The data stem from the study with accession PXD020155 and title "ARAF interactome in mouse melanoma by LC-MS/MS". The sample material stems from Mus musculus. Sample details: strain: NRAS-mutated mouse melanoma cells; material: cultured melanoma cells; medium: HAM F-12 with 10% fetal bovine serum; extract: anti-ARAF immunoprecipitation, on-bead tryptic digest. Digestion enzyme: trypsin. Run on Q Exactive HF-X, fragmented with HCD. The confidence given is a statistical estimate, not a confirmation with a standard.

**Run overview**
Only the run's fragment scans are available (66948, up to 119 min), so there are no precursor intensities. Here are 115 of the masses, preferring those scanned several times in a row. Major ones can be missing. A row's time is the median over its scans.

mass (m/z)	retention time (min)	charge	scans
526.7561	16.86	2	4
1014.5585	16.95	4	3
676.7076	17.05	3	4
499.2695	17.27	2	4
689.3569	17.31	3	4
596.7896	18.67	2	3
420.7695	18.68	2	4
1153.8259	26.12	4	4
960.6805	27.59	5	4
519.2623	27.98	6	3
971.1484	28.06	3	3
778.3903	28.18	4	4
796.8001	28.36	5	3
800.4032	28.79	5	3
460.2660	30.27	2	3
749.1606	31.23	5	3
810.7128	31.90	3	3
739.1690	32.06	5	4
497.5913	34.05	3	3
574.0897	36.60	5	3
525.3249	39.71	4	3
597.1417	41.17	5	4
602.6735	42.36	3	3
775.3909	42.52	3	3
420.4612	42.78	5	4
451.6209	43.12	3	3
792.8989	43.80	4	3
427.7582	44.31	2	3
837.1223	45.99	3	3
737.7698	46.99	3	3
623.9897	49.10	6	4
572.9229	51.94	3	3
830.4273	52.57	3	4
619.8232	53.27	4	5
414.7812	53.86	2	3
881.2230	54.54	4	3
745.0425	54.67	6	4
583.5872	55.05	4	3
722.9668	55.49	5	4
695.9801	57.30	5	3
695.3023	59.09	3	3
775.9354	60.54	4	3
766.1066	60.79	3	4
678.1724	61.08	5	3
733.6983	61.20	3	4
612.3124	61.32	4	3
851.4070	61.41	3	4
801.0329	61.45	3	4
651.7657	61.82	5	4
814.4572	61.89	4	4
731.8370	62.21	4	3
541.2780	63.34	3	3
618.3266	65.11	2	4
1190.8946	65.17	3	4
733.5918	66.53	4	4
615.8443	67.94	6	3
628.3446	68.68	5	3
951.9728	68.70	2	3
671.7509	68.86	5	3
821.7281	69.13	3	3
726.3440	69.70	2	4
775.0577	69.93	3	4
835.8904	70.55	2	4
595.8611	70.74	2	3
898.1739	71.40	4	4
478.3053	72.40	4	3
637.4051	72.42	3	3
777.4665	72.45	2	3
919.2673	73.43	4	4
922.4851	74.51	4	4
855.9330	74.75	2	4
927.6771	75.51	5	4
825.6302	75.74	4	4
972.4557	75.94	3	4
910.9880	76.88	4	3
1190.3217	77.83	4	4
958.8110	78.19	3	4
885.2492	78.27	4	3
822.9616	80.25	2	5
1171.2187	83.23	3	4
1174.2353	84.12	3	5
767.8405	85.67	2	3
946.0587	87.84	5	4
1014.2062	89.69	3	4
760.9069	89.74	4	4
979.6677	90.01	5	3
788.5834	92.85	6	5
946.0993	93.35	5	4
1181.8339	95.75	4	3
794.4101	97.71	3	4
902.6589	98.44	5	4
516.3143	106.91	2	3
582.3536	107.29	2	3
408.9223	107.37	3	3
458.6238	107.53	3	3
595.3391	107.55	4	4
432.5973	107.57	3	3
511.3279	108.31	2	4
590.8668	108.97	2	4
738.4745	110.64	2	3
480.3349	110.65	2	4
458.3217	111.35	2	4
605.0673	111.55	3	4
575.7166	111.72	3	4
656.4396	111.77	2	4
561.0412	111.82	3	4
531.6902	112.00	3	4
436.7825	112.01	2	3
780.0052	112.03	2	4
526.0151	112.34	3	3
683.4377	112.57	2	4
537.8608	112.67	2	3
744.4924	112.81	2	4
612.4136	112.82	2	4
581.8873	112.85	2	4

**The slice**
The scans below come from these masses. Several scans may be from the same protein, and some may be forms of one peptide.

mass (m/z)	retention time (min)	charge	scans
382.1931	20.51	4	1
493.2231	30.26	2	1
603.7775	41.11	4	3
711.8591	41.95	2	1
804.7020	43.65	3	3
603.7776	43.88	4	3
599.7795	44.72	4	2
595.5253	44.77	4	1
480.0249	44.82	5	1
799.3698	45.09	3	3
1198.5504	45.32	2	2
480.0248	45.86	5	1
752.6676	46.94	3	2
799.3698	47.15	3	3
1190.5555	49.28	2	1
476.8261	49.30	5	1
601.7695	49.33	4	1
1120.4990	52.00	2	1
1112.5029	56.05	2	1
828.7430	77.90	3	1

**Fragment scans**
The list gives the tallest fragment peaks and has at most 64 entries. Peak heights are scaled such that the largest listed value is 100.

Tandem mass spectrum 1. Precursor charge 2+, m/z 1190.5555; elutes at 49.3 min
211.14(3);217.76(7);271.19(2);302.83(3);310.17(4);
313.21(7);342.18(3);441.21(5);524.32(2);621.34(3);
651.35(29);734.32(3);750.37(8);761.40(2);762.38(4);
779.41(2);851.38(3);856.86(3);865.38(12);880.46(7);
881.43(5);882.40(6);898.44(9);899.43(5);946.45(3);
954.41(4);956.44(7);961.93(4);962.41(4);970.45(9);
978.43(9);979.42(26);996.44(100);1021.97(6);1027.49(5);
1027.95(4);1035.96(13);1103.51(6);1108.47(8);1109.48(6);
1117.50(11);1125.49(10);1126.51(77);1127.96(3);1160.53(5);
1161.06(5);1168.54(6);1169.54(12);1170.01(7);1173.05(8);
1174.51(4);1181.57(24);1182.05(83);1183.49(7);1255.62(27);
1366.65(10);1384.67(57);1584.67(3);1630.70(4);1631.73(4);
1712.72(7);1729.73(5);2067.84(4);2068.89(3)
Marked peaks:
211.14 → internal-PL
310.17 → y2
313.21 → b2
342.18 → internal-PLM
441.21 → y3
621.34 → b5
651.35 → y5
750.37 → b6
762.38 → y6-NH3
779.41 → y6
856.86 → b14-NH3 2+
865.38 → b14 2+
880.46 → y7
881.43 → b7
961.93 → b16-NH3 2+
970.45 → b16 2+
978.43 → b8-H2O
979.42 → b8-NH3
996.44 → b8
1035.96 → b17 2+
1103.51 → y18-H2O 2+
1108.47 → b9-NH3
1117.50 → b18 2+
1125.49 → b9
1181.57 → precursor-H2O 2+
1182.05 → precursor-NH3 2+
1255.62 → y10
1366.65 → y11-H2O
1384.67 → y11
1584.67 → b13-NH3
1712.72 → b14-NH3
1729.73 → b14
Putative peptide: RRGHNEMDEPMFTQPLMYK, probability 0.99

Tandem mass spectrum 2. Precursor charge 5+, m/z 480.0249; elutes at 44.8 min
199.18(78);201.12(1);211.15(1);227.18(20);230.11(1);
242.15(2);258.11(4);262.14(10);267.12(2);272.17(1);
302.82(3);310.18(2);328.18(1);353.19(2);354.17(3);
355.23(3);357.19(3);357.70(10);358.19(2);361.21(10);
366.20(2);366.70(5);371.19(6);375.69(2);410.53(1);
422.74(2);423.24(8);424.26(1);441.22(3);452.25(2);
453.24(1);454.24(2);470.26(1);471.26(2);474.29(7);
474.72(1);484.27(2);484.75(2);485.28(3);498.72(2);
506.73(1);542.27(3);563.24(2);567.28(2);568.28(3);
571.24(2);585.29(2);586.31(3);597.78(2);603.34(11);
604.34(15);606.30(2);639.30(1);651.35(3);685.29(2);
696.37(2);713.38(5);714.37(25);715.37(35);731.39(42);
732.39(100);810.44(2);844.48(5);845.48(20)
Against scan 1, this peptide measures about 15.99 Da heavier. The peaks in common include scan 1's y2, y3 and y5.
Marked peaks:
310.18 → y2
375.69 → b6 2+
441.22 → y3
498.72 → b8 2+
563.24 → b9 2+
651.35 → y5
685.29 → b11 2+
Putative peptide: RRGHNEMDEPM(ox)FTQPLMYK, probability 0.55; or RRGHNEM(ox)DEPMFTQPLMYK, probability 0.30
The peaks do not settle the modification site.
Probable co-eluting peptide: LIQEIVDK [z=2] - b2 227.18, y2 262.14, b3 355.23, y3 361.21, y4 474.29, b4 484.27, y5 603.34, y6 731.39, y7 844.48

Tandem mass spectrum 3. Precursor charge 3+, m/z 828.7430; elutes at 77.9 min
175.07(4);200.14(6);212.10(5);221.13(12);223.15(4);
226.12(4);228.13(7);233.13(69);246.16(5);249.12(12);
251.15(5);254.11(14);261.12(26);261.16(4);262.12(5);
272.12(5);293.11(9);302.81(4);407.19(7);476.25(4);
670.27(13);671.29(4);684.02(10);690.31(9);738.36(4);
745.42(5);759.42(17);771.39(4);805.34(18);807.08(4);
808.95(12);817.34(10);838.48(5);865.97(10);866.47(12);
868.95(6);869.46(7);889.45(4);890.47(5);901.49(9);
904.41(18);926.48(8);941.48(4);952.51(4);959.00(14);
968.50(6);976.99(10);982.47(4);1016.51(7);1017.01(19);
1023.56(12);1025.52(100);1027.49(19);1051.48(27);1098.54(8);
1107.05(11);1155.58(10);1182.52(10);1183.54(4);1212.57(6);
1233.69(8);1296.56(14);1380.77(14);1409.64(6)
Marked peaks:
175.07 → b2
254.11 → b3-H2O
272.12 → b3
670.27 → y6
817.34 → y7
868.95 → y16 2+
926.48 → y17 2+
968.50 → y18-NH3 2+
976.99 → y18 2+
1016.51 → y19-H2O 2+
1017.01 → y19-NH3 2+
1025.52 → y19 2+
1027.49 → y9
1098.54 → y10
1107.05 → y20 2+
1155.58 → y21 2+
1212.57 → y11
Putative peptide: SSPYPTDVARVVNAPIFHVNADD, probability 0.99

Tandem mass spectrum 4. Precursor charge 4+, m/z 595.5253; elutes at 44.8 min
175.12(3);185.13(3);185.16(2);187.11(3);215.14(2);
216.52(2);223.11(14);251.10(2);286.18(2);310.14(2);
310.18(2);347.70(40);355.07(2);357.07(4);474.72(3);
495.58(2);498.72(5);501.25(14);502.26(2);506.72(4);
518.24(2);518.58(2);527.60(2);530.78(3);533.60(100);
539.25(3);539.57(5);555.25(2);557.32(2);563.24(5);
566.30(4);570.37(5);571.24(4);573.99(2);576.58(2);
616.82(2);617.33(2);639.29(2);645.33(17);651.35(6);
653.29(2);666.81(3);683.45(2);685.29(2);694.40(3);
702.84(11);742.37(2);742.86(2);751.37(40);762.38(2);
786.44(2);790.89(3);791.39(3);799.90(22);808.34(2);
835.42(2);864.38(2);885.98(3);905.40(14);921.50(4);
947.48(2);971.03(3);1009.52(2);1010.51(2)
Marked peaks:
310.18 → y2
498.72 → b8 2+
563.24 → b9 2+
651.35 → y5
685.29 → b11 2+
762.38 → y6
864.38 → b7-NH3
1010.51 → y8
Putative peptide: RRGHNEMDEPM(ox)FTQ(-nh3)PLMYK, probability 0.20; or RRGHNEM(ox)DEPMFTQ(-nh3)PLMYK, probability 0.20
The peaks do not settle the modification site.

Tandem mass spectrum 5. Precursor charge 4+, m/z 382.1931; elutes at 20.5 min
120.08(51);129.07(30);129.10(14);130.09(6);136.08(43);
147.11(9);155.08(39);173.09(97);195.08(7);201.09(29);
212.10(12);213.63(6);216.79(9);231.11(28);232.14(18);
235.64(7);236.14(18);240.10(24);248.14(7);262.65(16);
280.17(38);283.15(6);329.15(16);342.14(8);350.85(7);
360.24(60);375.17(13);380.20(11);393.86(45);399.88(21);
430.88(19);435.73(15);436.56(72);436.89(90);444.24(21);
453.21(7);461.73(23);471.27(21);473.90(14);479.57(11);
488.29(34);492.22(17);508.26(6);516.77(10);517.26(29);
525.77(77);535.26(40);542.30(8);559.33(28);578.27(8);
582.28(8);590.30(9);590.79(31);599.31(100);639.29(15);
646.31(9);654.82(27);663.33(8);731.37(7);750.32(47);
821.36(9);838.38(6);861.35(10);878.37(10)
Marked peaks:
120.08 → imm(F)
129.10 → y1-H2O
130.09 → y1-NH3
136.08 → imm(Y)
147.11 → y1
173.09 → a2
201.09 → b2
236.14 → y4-NH3 2+
280.17 → y5 2+
329.15 → internal-RGD
350.85 → y9 3+
360.24 → y3
399.88 → y10 3+
435.73 → y8-NH3 2+
444.24 → y8 2+
471.27 → y4-NH3
488.29 → y4
492.22 → internal-YRGD
516.77 → y9-H2O 2+
517.26 → y9-NH3 2+
525.77 → y9 2+
542.30 → y5-NH3
559.33 → y5
590.30 → y10-H2O 2+
599.31 → y10 2+
639.29 → b5
654.82 → y11-NH3 2+
663.33 → y11 2+
731.37 → y7
Putative peptide: AEQFYRGDAQGRK, probability 0.99

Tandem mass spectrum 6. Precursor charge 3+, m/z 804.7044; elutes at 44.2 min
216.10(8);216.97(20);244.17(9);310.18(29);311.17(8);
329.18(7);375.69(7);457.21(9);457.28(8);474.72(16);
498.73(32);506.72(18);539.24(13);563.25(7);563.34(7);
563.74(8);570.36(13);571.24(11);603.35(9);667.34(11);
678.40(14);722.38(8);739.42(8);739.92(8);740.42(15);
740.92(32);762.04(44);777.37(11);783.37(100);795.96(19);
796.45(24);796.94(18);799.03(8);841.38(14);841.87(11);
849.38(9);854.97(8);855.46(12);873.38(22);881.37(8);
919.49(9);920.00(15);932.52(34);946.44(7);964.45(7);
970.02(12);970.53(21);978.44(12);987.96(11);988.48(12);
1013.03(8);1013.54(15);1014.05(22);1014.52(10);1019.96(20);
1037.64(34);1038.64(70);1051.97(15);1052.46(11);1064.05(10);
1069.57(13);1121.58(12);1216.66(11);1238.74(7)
Marked peaks:
310.18 → y2
375.69 → b6 2+
457.21 → y3
506.72 → b8 2+
571.24 → b9 2+
603.35 → y5-CH4SO
667.34 → y5
783.37 → precursor-CH4SO 3+
799.03 → precursor-NH3 3+
873.38 → b14 2+
978.44 → b16 2+
Putative peptide: RRGHNEM(ox)DEPMFTQPLM(ox)YK, probability 0.45; or RRGHNEMDEPM(ox)FTQPLM(ox)YK, probability 0.45
The peaks do not settle the modification site.

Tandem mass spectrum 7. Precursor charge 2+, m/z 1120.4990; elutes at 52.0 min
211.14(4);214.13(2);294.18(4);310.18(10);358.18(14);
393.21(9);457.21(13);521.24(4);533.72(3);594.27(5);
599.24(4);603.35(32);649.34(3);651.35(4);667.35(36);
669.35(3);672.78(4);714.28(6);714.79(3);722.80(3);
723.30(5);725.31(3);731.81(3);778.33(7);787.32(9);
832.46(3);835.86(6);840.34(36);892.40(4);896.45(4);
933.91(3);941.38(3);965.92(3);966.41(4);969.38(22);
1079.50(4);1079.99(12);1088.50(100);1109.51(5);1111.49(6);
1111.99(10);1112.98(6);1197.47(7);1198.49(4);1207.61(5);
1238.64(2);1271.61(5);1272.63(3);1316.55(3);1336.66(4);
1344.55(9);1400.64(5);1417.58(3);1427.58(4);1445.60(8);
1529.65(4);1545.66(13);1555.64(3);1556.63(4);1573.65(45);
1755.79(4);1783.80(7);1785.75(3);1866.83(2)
Marked peaks:
211.14 → internal-PL
214.13 → b2
310.18 → y2
358.18 → internal-PLM(ox)
393.21 → y3-CH4SO
457.21 → y3
521.24 → internal-PLM(ox)Y
533.72 → b9 2+
594.27 → b5
599.24 → b10 2+
603.35 → y5-CH4SO
667.35 → y5
672.78 → b11 2+
714.79 → b12-NH3 2+
723.30 → b12 2+
725.31 → b6
778.33 → b13-H2O 2+
787.32 → b13 2+
832.46 → y7-CH4SO
835.86 → b14 2+
840.34 → b7
892.40 → b15 2+
896.45 → y7
965.92 → b16 2+
966.41 → b16 2+ isotope
969.38 → b8
1088.50 → precursor-CH4SO 2+
1111.49 → precursor-H2O 2+
1111.99 → precursor-NH3 2+
1197.47 → b10
1207.61 → y10-CH4SO
1271.61 → y10
1316.55 → a11
1336.66 → y11-CH4SO
1344.55 → b11
1400.64 → y11
1427.58 → b12-H2O
1445.60 → b12
1545.66 → a13
1555.64 → b13-H2O
1556.63 → b13-NH3
1573.65 → b13
1755.79 → a15
1783.80 → b15
1866.83 → b16-CH4SO
Putative peptide: RGHNEMDEPMFTQPLM(ox)YK, probability 0.99

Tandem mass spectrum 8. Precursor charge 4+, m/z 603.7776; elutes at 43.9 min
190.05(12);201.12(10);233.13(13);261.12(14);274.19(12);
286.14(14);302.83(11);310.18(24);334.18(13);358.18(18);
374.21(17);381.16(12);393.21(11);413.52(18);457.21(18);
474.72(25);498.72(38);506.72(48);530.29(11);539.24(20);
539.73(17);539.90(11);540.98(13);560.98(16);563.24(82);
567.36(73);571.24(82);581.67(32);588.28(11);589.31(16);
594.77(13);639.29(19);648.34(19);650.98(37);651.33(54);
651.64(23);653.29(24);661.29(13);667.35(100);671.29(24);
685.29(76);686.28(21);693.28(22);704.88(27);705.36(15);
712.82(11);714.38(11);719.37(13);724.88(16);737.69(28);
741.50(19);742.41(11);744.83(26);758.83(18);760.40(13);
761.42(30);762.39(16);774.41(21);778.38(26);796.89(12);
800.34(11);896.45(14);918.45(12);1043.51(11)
Marked peaks:
310.18 → y2
334.18 → y5 2+
358.18 → internal-PLM(ox)
393.21 → y3-CH4SO
457.21 → y3
498.72 → b8 2+
539.90 → b13 3+
563.24 → b9 2+
667.35 → y5
685.29 → b11 2+
758.83 → b12 2+
778.38 → y6-NH3
800.34 → b13-H2O 2+
896.45 → y7
1043.51 → y8
Putative peptide: RRGHNEMDEPM(ox)FTQPLM(ox)YK, probability 0.45; or RRGHNEM(ox)DEPMFTQPLM(ox)YK, probability 0.40
The peaks do not settle the modification site.

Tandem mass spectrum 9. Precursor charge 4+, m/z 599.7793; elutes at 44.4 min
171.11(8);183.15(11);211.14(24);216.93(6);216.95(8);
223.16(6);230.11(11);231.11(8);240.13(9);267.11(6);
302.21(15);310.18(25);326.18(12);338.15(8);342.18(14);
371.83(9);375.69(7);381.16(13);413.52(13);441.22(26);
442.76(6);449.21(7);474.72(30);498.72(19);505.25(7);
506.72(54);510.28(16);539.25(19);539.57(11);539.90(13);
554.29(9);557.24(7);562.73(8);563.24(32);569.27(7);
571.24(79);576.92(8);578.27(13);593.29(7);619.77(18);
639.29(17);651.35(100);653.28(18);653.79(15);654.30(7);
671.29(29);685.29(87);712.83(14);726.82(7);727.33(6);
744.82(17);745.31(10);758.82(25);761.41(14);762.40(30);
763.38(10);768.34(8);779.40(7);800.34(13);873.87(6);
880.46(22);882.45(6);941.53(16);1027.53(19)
Compared with scan 1, this peptide measures about 15.99 Da heavier. Recurring here: scan 1's y2, y3, y5 and y7.
Marked peaks:
183.15 → internal-PL-CO
211.14 → internal-PL
230.11 → internal-TQ
310.18 → y2
326.18 → y5 2+
338.15 → b8 3+
342.18 → internal-PLM
375.69 → b6 2+
381.16 → b9 3+
413.52 → b10 3+
441.22 → y3
449.21 → b7 2+
505.25 → internal-PLMY
506.72 → b8 2+
539.90 → b13 3+
562.73 → b9-NH3 2+
571.24 → b9 2+
619.77 → b10 2+
651.35 → y5
685.29 → b11 2+
758.82 → b12 2+
800.34 → b13-H2O 2+
880.46 → y7
1027.53 → y8
Putative peptide: RRGHNEM(ox)DEPMFTQPLMYK, probability 0.99

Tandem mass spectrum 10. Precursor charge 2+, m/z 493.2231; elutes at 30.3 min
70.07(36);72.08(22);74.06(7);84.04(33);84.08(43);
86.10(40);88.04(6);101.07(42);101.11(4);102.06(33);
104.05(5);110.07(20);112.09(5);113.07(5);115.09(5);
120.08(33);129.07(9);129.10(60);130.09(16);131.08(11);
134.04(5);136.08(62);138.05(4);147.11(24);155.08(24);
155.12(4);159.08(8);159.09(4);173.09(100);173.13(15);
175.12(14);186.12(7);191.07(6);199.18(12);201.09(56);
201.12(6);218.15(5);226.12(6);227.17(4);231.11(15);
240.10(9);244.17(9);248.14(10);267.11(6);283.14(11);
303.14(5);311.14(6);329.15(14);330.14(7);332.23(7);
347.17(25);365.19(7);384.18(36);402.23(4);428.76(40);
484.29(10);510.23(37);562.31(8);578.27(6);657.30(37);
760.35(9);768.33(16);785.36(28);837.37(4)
Marked peaks:
84.04 → imm(E-H2O)
88.04 → imm(D)
101.07 → imm(Q)
102.06 → imm(E)
112.09 → imm(R-NH3)
120.08 → imm(F)
134.04 → y1
136.08 → imm(Y)
173.09 → a2
191.07 → y2
201.09 → b2
311.14 → b3-H2O
329.15 → b3
330.14 → y3-NH3
347.17 → y3
384.18 → y6-H2O 2+
510.23 → y4
657.30 → y5
768.33 → y6-NH3
785.36 → y6
Putative peptide: AEQFYRGD, probability 0.99

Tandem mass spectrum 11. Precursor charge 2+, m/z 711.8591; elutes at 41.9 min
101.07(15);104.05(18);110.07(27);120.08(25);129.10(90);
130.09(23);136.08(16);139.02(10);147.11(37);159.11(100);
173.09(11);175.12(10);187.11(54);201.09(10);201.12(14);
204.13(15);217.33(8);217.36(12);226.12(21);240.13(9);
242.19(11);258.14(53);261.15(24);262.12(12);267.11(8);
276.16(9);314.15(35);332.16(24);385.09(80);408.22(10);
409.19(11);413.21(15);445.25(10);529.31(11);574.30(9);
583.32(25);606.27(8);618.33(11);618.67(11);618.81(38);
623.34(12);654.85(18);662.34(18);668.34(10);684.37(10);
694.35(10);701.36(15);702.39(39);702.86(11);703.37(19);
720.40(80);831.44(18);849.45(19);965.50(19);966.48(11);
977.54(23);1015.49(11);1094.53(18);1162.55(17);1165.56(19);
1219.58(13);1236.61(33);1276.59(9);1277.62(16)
Marked peaks:
120.08 → imm(F)
129.10 → y1-H2O
130.09 → y1-NH3
147.11 → y1
159.11 → a2
187.11 → b2
240.13 → b3-H2O
258.14 → b3
261.15 → y2
408.22 → y3
618.81 → y10 2+
668.34 → y11 2+
702.86 → precursor-H2O 2+
965.50 → y7
1015.49 → b9
1094.53 → y8
1162.55 → b10
1165.56 → y9
1219.58 → y10-NH3
1236.61 → y10
1276.59 → b11
Putative peptide: SVAAEWRNTFNK, probability 0.99

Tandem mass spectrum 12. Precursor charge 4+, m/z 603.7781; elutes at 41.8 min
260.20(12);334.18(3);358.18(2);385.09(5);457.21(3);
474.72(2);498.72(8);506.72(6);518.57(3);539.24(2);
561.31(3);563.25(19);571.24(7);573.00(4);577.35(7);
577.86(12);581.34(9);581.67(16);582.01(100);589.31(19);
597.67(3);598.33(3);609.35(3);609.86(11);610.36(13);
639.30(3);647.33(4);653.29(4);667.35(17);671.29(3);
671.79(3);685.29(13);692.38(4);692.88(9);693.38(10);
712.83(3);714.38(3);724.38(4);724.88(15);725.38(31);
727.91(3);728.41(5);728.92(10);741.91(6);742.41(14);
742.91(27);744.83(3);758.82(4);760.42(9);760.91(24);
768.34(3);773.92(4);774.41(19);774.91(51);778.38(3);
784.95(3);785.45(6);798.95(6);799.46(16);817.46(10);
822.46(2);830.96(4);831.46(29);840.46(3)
Compared with scan 9, the neutral mass is about 16.00 Da heavier. The peaks in common include scan 9's b11 2+ and b12 2+. Moved by the same mass, divided by the ion's charge: scan 9's y3 to 457.21, y5 to 667.35, y5 2+ to 334.18.
Marked peaks:
334.18 → y5 2+
457.21 → y3
498.72 → b8 2+
563.25 → b9 2+
667.35 → y5
685.29 → b11 2+
758.82 → b12 2+
778.38 → y6-NH3
Putative peptide: RRGHNEMDEPM(ox)FTQPLM(ox)YK, probability 0.70; or RRGHNEM(ox)DEPMFTQPLM(ox)YK, probability 0.20
The peaks do not settle the modification site.

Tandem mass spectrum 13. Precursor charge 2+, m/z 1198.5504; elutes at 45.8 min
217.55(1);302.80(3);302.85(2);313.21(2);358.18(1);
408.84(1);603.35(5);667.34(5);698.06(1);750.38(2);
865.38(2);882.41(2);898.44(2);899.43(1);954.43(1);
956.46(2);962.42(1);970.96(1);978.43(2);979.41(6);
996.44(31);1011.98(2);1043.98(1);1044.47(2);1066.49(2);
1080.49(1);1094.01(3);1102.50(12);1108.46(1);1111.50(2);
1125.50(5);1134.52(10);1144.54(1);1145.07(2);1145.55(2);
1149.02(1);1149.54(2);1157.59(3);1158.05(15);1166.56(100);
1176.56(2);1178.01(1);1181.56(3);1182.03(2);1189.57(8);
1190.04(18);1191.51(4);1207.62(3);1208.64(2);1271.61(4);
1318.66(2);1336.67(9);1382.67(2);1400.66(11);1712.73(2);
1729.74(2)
Compared with scan 1, the neutral mass is about 15.99 Da heavier. Shared peaks include that scan's b2, b6, b8, b9, b14 and b14 2+. Moved by the same mass: that scan's y5 to 667.34, y10 to 1271.61, y11 to 1400.66.
Marked peaks:
313.21 → b2
358.18 → internal-PLM(ox)
603.35 → y5-CH4SO
667.34 → y5
750.38 → b6
865.38 → b14 2+
978.43 → b8-H2O
979.41 → b8-NH3
996.44 → b8
1043.98 → b17 2+
1108.46 → b9-NH3
1111.50 → y18-H2O 2+
1125.50 → b9
1166.56 → precursor-CH4SO 2+
1189.57 → precursor-H2O 2+
1190.04 → precursor-NH3 2+
1207.62 → y10-CH4SO
1271.61 → y10
1336.67 → y11-CH4SO
1382.67 → y11-H2O
1400.66 → y11
1712.73 → b14-NH3
1729.74 → b14
Putative peptide: RRGHNEMDEPMFTQPLM(ox)YK, probability 0.90

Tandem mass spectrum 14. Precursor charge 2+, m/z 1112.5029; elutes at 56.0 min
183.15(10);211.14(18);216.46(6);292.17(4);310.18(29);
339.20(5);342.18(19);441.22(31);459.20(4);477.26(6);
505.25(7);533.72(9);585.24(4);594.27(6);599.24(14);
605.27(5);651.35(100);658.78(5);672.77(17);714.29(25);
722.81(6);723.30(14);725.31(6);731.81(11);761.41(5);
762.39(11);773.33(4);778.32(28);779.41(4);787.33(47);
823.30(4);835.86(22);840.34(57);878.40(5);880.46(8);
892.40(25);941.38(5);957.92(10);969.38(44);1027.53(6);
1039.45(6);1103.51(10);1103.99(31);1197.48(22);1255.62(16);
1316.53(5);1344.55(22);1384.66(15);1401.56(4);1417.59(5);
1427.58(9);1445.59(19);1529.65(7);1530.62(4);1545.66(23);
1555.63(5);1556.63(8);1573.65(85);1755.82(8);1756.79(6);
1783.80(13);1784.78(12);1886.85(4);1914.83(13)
Relative to scan 7, the neutral mass is about 15.99 Da lighter. Shared peaks include scan 7's b12, b12 2+, b13, b13 2+, b14 2+, b15, b15 2+ and y2. Moved by the same mass, divided by the ion's charge: scan 7's b16 2+ to 957.92, y3 to 441.22, y5 to 651.35, y7 to 880.46, y10 to 1255.62.
Marked peaks:
183.15 → internal-PL-CO
211.14 → internal-PL
292.17 → y2-H2O
310.18 → y2
339.20 → internal-QPL
342.18 → internal-PLM
441.22 → y3
505.25 → internal-PLMY
533.72 → b9 2+
594.27 → b5
599.24 → b10 2+
605.27 → internal-PMFTQ
651.35 → y5
672.77 → b11 2+
714.29 → b12-H2O 2+
723.30 → b12 2+
725.31 → b6
762.39 → y6-NH3
778.32 → b13-H2O 2+
779.41 → y6
787.33 → b13 2+
835.86 → b14 2+
840.34 → b7
880.46 → y7
892.40 → b15 2+
941.38 → a8
957.92 → b16 2+
969.38 → b8
1027.53 → y8
1039.45 → b17 2+
1103.99 → precursor-NH3 2+
1197.48 → b10
1255.62 → y10
1344.55 → b11
1384.66 → y11
1417.59 → a12
1427.58 → b12-H2O
1445.59 → b12
1545.66 → a13
1555.63 → b13-H2O
1556.63 → b13-NH3
1573.65 → b13
1783.80 → b15
1914.83 → b16
Putative peptide: RGHNEMDEPMFTQPLMYK, probability 0.99

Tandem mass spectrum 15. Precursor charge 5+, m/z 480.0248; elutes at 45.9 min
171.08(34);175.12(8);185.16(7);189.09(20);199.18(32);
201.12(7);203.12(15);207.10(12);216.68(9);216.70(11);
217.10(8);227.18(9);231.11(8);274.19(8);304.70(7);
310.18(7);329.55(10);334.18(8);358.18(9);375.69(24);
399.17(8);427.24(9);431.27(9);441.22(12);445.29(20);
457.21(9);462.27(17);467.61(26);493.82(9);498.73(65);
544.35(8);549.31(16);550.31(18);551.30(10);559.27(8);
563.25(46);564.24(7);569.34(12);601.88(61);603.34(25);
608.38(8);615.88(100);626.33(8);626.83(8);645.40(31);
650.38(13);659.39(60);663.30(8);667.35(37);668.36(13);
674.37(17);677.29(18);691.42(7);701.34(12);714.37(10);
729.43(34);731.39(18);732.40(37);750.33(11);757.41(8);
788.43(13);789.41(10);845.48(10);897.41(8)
Relative to scan 1, the neutral mass is about 15.99 Da heavier. Shared peaks include that scan's y2. Moved by the same mass: that scan's y3 to 457.21, y5 to 667.35.
Marked peaks:
310.18 → y2
334.18 → y5 2+
375.69 → b6 2+
457.21 → y3
498.73 → b8 2+
563.25 → b9 2+
667.35 → y5
677.29 → b11 2+
Putative peptide: RRGHNEMDEPMFTQPLM(ox)YK, probability 0.90
Probable co-eluting peptide: STRFEEFLQRK [z=3] - b2 189.09, y3 431.27, y4 544.35, y5 691.42, b7 897.41

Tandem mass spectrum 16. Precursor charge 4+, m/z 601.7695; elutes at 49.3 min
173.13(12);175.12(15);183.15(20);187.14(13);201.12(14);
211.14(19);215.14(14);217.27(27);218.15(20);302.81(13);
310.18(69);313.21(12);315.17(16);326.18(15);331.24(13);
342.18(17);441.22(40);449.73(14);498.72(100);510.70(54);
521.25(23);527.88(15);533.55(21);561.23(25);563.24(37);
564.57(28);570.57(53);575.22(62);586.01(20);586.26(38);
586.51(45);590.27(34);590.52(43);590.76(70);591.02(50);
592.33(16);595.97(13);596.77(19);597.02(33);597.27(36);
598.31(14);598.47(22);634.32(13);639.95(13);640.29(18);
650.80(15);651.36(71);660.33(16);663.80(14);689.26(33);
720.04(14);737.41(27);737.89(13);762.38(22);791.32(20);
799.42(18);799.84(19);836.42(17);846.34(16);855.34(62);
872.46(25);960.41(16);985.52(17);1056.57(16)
Marked peaks:
310.18 → y2
313.21 → b2
326.18 → y5 2+
342.18 → internal-PLM
441.22 → y3
498.72 → b8 2+
575.22 → b9 2+
597.27 → precursor-H2O 4+
634.32 → y5-NH3
651.36 → y5
689.26 → b11 2+
762.38 → y6-NH3
Putative peptide: RRGHNEMDEPMFTQPLMYK + an aluminium ion in place of three protons (+23.958 Da) (site open), probability 0.40

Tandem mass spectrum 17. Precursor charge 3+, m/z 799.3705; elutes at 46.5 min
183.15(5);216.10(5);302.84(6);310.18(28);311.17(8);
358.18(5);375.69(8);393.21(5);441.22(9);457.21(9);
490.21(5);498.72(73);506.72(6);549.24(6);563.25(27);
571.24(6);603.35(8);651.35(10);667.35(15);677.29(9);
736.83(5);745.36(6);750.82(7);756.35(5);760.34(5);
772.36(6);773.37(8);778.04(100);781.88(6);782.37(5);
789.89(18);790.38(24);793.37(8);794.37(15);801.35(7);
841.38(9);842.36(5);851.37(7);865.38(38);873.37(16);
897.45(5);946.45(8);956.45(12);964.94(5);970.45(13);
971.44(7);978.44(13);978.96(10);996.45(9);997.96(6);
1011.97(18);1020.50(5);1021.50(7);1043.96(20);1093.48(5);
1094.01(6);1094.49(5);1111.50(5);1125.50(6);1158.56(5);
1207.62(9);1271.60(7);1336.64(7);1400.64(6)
The same neutral mass as scan 15, at another charge. Recurring here: that scan's b6 2+, b8 2+, b9 2+, b11 2+, y2, y3 and y5.
Marked peaks:
310.18 → y2
311.17 → b5 2+
358.18 → internal-PLM(ox)
375.69 → b6 2+
393.21 → y3-CH4SO
441.22 → b7 2+
457.21 → y3
490.21 → b8-NH3 2+
498.72 → b8 2+
563.25 → b9 2+
603.35 → y5-CH4SO
667.35 → y5
677.29 → b11 2+
750.82 → b12 2+
778.04 → precursor-CH4SO 3+
793.37 → precursor-H2O 3+
801.35 → b13 2+
865.38 → b14 2+
970.45 → b16 2+
978.44 → b8-H2O
996.45 → b8
1043.96 → b17 2+
1111.50 → y18-H2O 2+
1125.50 → b9
1207.62 → y10-CH4SO
1271.60 → y10
1400.64 → y11
Putative peptide: RRGHNEMDEPMFTQPLM(ox)YK, probability 0.99

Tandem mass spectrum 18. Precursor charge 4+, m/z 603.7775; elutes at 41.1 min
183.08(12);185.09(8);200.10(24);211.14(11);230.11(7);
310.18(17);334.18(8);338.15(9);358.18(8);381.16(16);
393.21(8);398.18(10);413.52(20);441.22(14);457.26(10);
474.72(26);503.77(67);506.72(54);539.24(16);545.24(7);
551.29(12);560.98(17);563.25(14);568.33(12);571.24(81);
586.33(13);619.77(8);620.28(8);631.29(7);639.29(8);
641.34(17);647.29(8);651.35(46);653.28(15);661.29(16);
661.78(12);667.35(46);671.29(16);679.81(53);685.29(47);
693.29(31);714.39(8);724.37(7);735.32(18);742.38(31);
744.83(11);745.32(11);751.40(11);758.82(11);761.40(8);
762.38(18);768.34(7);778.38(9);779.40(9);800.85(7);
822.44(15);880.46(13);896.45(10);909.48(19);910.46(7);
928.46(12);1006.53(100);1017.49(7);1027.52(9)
Relative to scan 17, this peptide measures about 15.99 Da heavier. Shared peaks include that scan's y2. Moved by the same mass, divided by the ion's charge: that scan's b8 2+ to 506.72, b9 2+ to 571.24.
Marked peaks:
310.18 → y2
338.15 → b8 3+
381.16 → b9 3+
413.52 → b10 3+
441.22 → y3
506.72 → b8 2+
545.24 → b13 3+
571.24 → b9 2+
619.77 → b10 2+
620.28 → b10 2+ isotope
651.35 → y5
693.29 → b11 2+
762.38 → y6-NH3
880.46 → y7
1027.52 → y8
Putative peptide: RRGHNEM(ox)DEPM(ox)FTQPLMYK, probability 0.99

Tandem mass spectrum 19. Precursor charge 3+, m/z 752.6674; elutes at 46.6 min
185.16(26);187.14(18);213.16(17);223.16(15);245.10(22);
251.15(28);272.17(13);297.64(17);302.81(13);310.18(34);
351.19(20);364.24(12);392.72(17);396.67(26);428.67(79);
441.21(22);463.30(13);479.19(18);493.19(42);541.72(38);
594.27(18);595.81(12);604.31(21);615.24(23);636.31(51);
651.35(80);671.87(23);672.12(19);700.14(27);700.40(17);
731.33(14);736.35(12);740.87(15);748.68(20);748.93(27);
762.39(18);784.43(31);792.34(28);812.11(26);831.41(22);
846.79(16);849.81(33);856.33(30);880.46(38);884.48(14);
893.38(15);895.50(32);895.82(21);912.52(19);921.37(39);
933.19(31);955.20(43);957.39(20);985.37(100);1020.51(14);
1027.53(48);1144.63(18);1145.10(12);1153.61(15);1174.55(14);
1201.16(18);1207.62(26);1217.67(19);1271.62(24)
Against scan 7, the neutral mass is about 16.00 Da heavier. Shared peaks include that scan's b5, y2 and y10. Moved by the same mass, divided by the ion's charge: scan 7's b7 to 856.33, b8 to 985.37, b9 2+ to 541.72.
Marked peaks:
245.10 → internal-PM(ox)
297.64 → b5 2+
310.18 → y2
351.19 → b3
428.67 → b7 2+
441.21 → y3
493.19 → b8 2+
541.72 → b9 2+
594.27 → b5
604.31 → y10-CH4SO 2+
615.24 → b10 2+
636.31 → y10 2+
651.35 → y5
731.33 → precursor-CH4SO 3+
762.39 → y6-NH3
792.34 → b7-CH4SO
856.33 → b7
880.46 → y7
921.37 → b8-CH4SO
957.39 → a8
985.37 → b8
1027.53 → y8
1207.62 → y10-CH4SO
1271.62 → y10
Putative peptide: RGHNEM(ox)DEPM(ox)FTQPLMYK, probability 0.99

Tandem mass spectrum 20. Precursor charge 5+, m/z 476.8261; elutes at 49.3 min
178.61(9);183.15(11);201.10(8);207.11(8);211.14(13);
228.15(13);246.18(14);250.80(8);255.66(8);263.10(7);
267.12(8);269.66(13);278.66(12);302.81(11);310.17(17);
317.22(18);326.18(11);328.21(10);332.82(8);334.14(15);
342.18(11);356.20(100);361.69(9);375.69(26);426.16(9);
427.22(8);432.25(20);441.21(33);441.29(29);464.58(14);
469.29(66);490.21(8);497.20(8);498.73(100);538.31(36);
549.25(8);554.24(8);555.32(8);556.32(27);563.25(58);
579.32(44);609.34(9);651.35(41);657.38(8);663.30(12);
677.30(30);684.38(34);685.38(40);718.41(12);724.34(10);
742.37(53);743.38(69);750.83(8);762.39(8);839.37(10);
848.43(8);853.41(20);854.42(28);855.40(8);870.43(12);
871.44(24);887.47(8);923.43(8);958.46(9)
The same neutral mass as scan 1, at another charge and at about the same time. Shared peaks include that scan's y2, y3 and y5.
Marked peaks:
250.80 → b6 3+
310.17 → y2
326.18 → y5 2+
332.82 → b8 3+
342.18 → internal-PLM
375.69 → b6 2+
441.21 → y3
490.21 → b8-NH3 2+
498.73 → b8 2+
554.24 → b9-H2O 2+
563.25 → b9 2+
651.35 → y5
677.30 → b11 2+
750.83 → b12 2+
762.39 → y6-NH3
Putative peptide: RRGHNEMDEPMFTQPLMYK, probability 0.90
Probable co-eluting peptide: RAQLSQYFDAVK [z=3] - b2 228.15, y2 246.18, y3 317.22, b3 356.20, y4 432.25, b4 469.29, b5 556.32, y5 579.32, b6 684.38, y6 742.37

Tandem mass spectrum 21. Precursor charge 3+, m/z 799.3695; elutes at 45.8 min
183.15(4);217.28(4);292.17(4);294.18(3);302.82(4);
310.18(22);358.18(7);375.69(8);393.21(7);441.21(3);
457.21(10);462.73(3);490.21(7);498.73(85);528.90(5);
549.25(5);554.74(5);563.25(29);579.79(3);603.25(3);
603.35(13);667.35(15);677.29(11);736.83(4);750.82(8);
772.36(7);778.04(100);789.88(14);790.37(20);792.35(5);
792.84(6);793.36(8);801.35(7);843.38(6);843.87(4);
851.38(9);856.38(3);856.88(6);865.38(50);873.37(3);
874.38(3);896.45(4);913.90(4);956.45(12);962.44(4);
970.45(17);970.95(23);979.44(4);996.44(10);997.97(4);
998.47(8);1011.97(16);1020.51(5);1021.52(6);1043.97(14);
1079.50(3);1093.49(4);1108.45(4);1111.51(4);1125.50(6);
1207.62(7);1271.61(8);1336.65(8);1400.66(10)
Same neutral mass as scan 13, in a different charge state and at about the same time. Shared peaks include that scan's b8, b14 2+, b17 2+, y5, y10 and y11.
Marked peaks:
292.17 → y2-H2O
310.18 → y2
358.18 → internal-PLM(ox)
375.69 → b6 2+
393.21 → y3-CH4SO
441.21 → b7 2+
457.21 → y3
490.21 → b8-NH3 2+
498.73 → b8 2+
554.74 → b9-NH3 2+
563.25 → b9 2+
603.25 → b10-NH3 2+
603.35 → y5-CH4SO
667.35 → y5
677.29 → b11 2+
750.82 → b12 2+
778.04 → precursor-CH4SO 3+
792.35 → b13-H2O 2+
792.84 → b13-NH3 2+
793.36 → precursor-H2O 3+
801.35 → b13 2+
856.38 → b14-H2O 2+
856.88 → b14-NH3 2+
865.38 → b14 2+
896.45 → y7
913.90 → b15 2+
970.45 → b16 2+
970.95 → b16 2+ isotope
996.44 → b8
1043.97 → b17 2+
1108.45 → b9-NH3
1207.62 → y10-CH4SO
1271.61 → y10
1336.65 → y11-CH4SO
1400.66 → y11
Putative peptide: RRGHNEMDEPMFTQPLM(ox)YK, probability 0.99

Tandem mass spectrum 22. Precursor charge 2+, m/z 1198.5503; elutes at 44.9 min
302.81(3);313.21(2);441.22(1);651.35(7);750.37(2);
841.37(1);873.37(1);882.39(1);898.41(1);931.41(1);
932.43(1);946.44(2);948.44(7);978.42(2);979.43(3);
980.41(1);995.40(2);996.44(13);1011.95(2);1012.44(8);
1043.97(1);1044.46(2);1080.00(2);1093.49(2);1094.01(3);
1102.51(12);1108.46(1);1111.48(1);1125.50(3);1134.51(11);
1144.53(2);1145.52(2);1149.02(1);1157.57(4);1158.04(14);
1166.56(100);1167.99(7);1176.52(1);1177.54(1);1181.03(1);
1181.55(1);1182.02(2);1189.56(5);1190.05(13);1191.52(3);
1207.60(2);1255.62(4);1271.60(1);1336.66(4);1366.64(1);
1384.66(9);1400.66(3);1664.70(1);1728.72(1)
The same precursor as scan 13. A modification may sit on another residue here, which would move the fragments between the two sites. The peaks in common include scan 13's b2, b6 and b17 2+.
Marked peaks:
313.21 → b2
441.22 → y3
651.35 → y5
750.37 → b6
873.37 → b14 2+
948.44 → b8-CH4SO
995.40 → b8-NH3
1012.44 → b8
1043.97 → b17 2+
1111.48 → y18-H2O 2+
1125.50 → b18 2+
1190.05 → precursor-NH3 2+
1255.62 → y10
1384.66 → y11
1728.72 → b14-NH3
Putative peptide: RRGHNEM(ox)DEPMFTQPLMYK, probability 0.70; or RRGHNEMDEPM(ox)FTQPLMYK, probability 0.20
The peaks do not settle the modification site.

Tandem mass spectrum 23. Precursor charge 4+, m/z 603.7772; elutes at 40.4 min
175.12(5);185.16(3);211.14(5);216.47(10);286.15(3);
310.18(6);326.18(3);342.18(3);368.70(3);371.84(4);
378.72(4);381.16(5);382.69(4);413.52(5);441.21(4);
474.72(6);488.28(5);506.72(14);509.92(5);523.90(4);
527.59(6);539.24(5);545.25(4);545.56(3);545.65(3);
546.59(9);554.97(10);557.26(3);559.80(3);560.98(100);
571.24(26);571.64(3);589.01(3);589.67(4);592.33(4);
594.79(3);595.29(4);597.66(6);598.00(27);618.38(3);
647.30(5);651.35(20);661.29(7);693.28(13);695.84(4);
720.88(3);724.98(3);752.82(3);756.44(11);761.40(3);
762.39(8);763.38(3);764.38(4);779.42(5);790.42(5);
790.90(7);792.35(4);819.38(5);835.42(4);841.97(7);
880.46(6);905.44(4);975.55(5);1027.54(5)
Same precursor as scan 18. Recurring here: that scan's b9 3+, b10 3+, b11 2+, y2, y3, y5, y7 and y8.
Marked peaks:
310.18 → y2
326.18 → y5 2+
342.18 → internal-PLM
381.16 → b9 3+
413.52 → b10 3+
441.21 → y3
506.72 → b8 2+
571.24 → b9 2+
651.35 → y5
693.28 → b11 2+
762.39 → y6-NH3
779.42 → y6
880.46 → y7
1027.54 → y8
Putative peptide: RRGHNEM(ox)DEPM(ox)FTQPLMYK, probability 0.99

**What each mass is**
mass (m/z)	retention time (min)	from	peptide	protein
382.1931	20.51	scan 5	AEQFYRGDAQGRK	Ogdhl
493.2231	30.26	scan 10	AEQFYRGD	Ogdhl
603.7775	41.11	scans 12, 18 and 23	RRGHNEM(ox)DEPM(ox)FTQPLMYK	Ogdhl
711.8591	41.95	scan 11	SVAAEWRNTFNK	Ogdhl
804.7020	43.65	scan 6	RRGHNEM(ox)DEPMFTQPLM(ox)YK (site uncertain)	Ogdhl
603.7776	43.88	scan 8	RRGHNEMDEPM(ox)FTQPLM(ox)YK (site uncertain)	Ogdhl
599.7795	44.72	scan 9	RRGHNEM(ox)DEPMFTQPLMYK	Ogdhl
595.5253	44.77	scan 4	RRGHNEMDEPM(ox)FTQ(-nh3)PLMYK (only a guess)	Ogdhl, if the peptide is right
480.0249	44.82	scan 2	RRGHNEMDEPM(ox)FTQPLMYK (site uncertain)	Ogdhl
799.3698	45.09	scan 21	RRGHNEMDEPMFTQPLM(ox)YK	Ogdhl
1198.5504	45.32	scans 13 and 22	RRGHNEMDEPMFTQPLM(ox)YK	Ogdhl
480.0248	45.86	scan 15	RRGHNEMDEPMFTQPLM(ox)YK	Ogdhl
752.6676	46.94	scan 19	RGHNEM(ox)DEPM(ox)FTQPLMYK	Ogdhl
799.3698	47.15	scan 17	RRGHNEMDEPMFTQPLM(ox)YK	Ogdhl
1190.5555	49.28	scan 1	RRGHNEMDEPMFTQPLMYK	Ogdhl
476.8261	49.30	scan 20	RRGHNEMDEPMFTQPLMYK	Ogdhl
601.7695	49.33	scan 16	RRGHNEMDEPMFTQPLMYK, carrying an aluminium ion in place of three protons (+23.958 Da) at an undetermined site (only a guess)	Ogdhl, if the peptide is right
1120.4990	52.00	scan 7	RGHNEMDEPMFTQPLM(ox)YK	Ogdhl
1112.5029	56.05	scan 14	RGHNEMDEPMFTQPLMYK	Ogdhl
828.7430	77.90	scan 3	SSPYPTDVARVVNAPIFHVNADD	Ogdhl

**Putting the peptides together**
- Scans 1, 2, 3, 5, 6, 7, 8, 9, 10, 11, 12, 13, 14, 15, 17, 18, 19, 20, 21, 22 and 23: 6 peptides of 2-oxoglutarate dehydrogenase-like, mitochondrial (Ogdhl, B2RXT3). These scans cover residues 377-389, 444-466, 475-486 and 497-515 of its 1010 residues. Scans 4 and 16 may belong here too.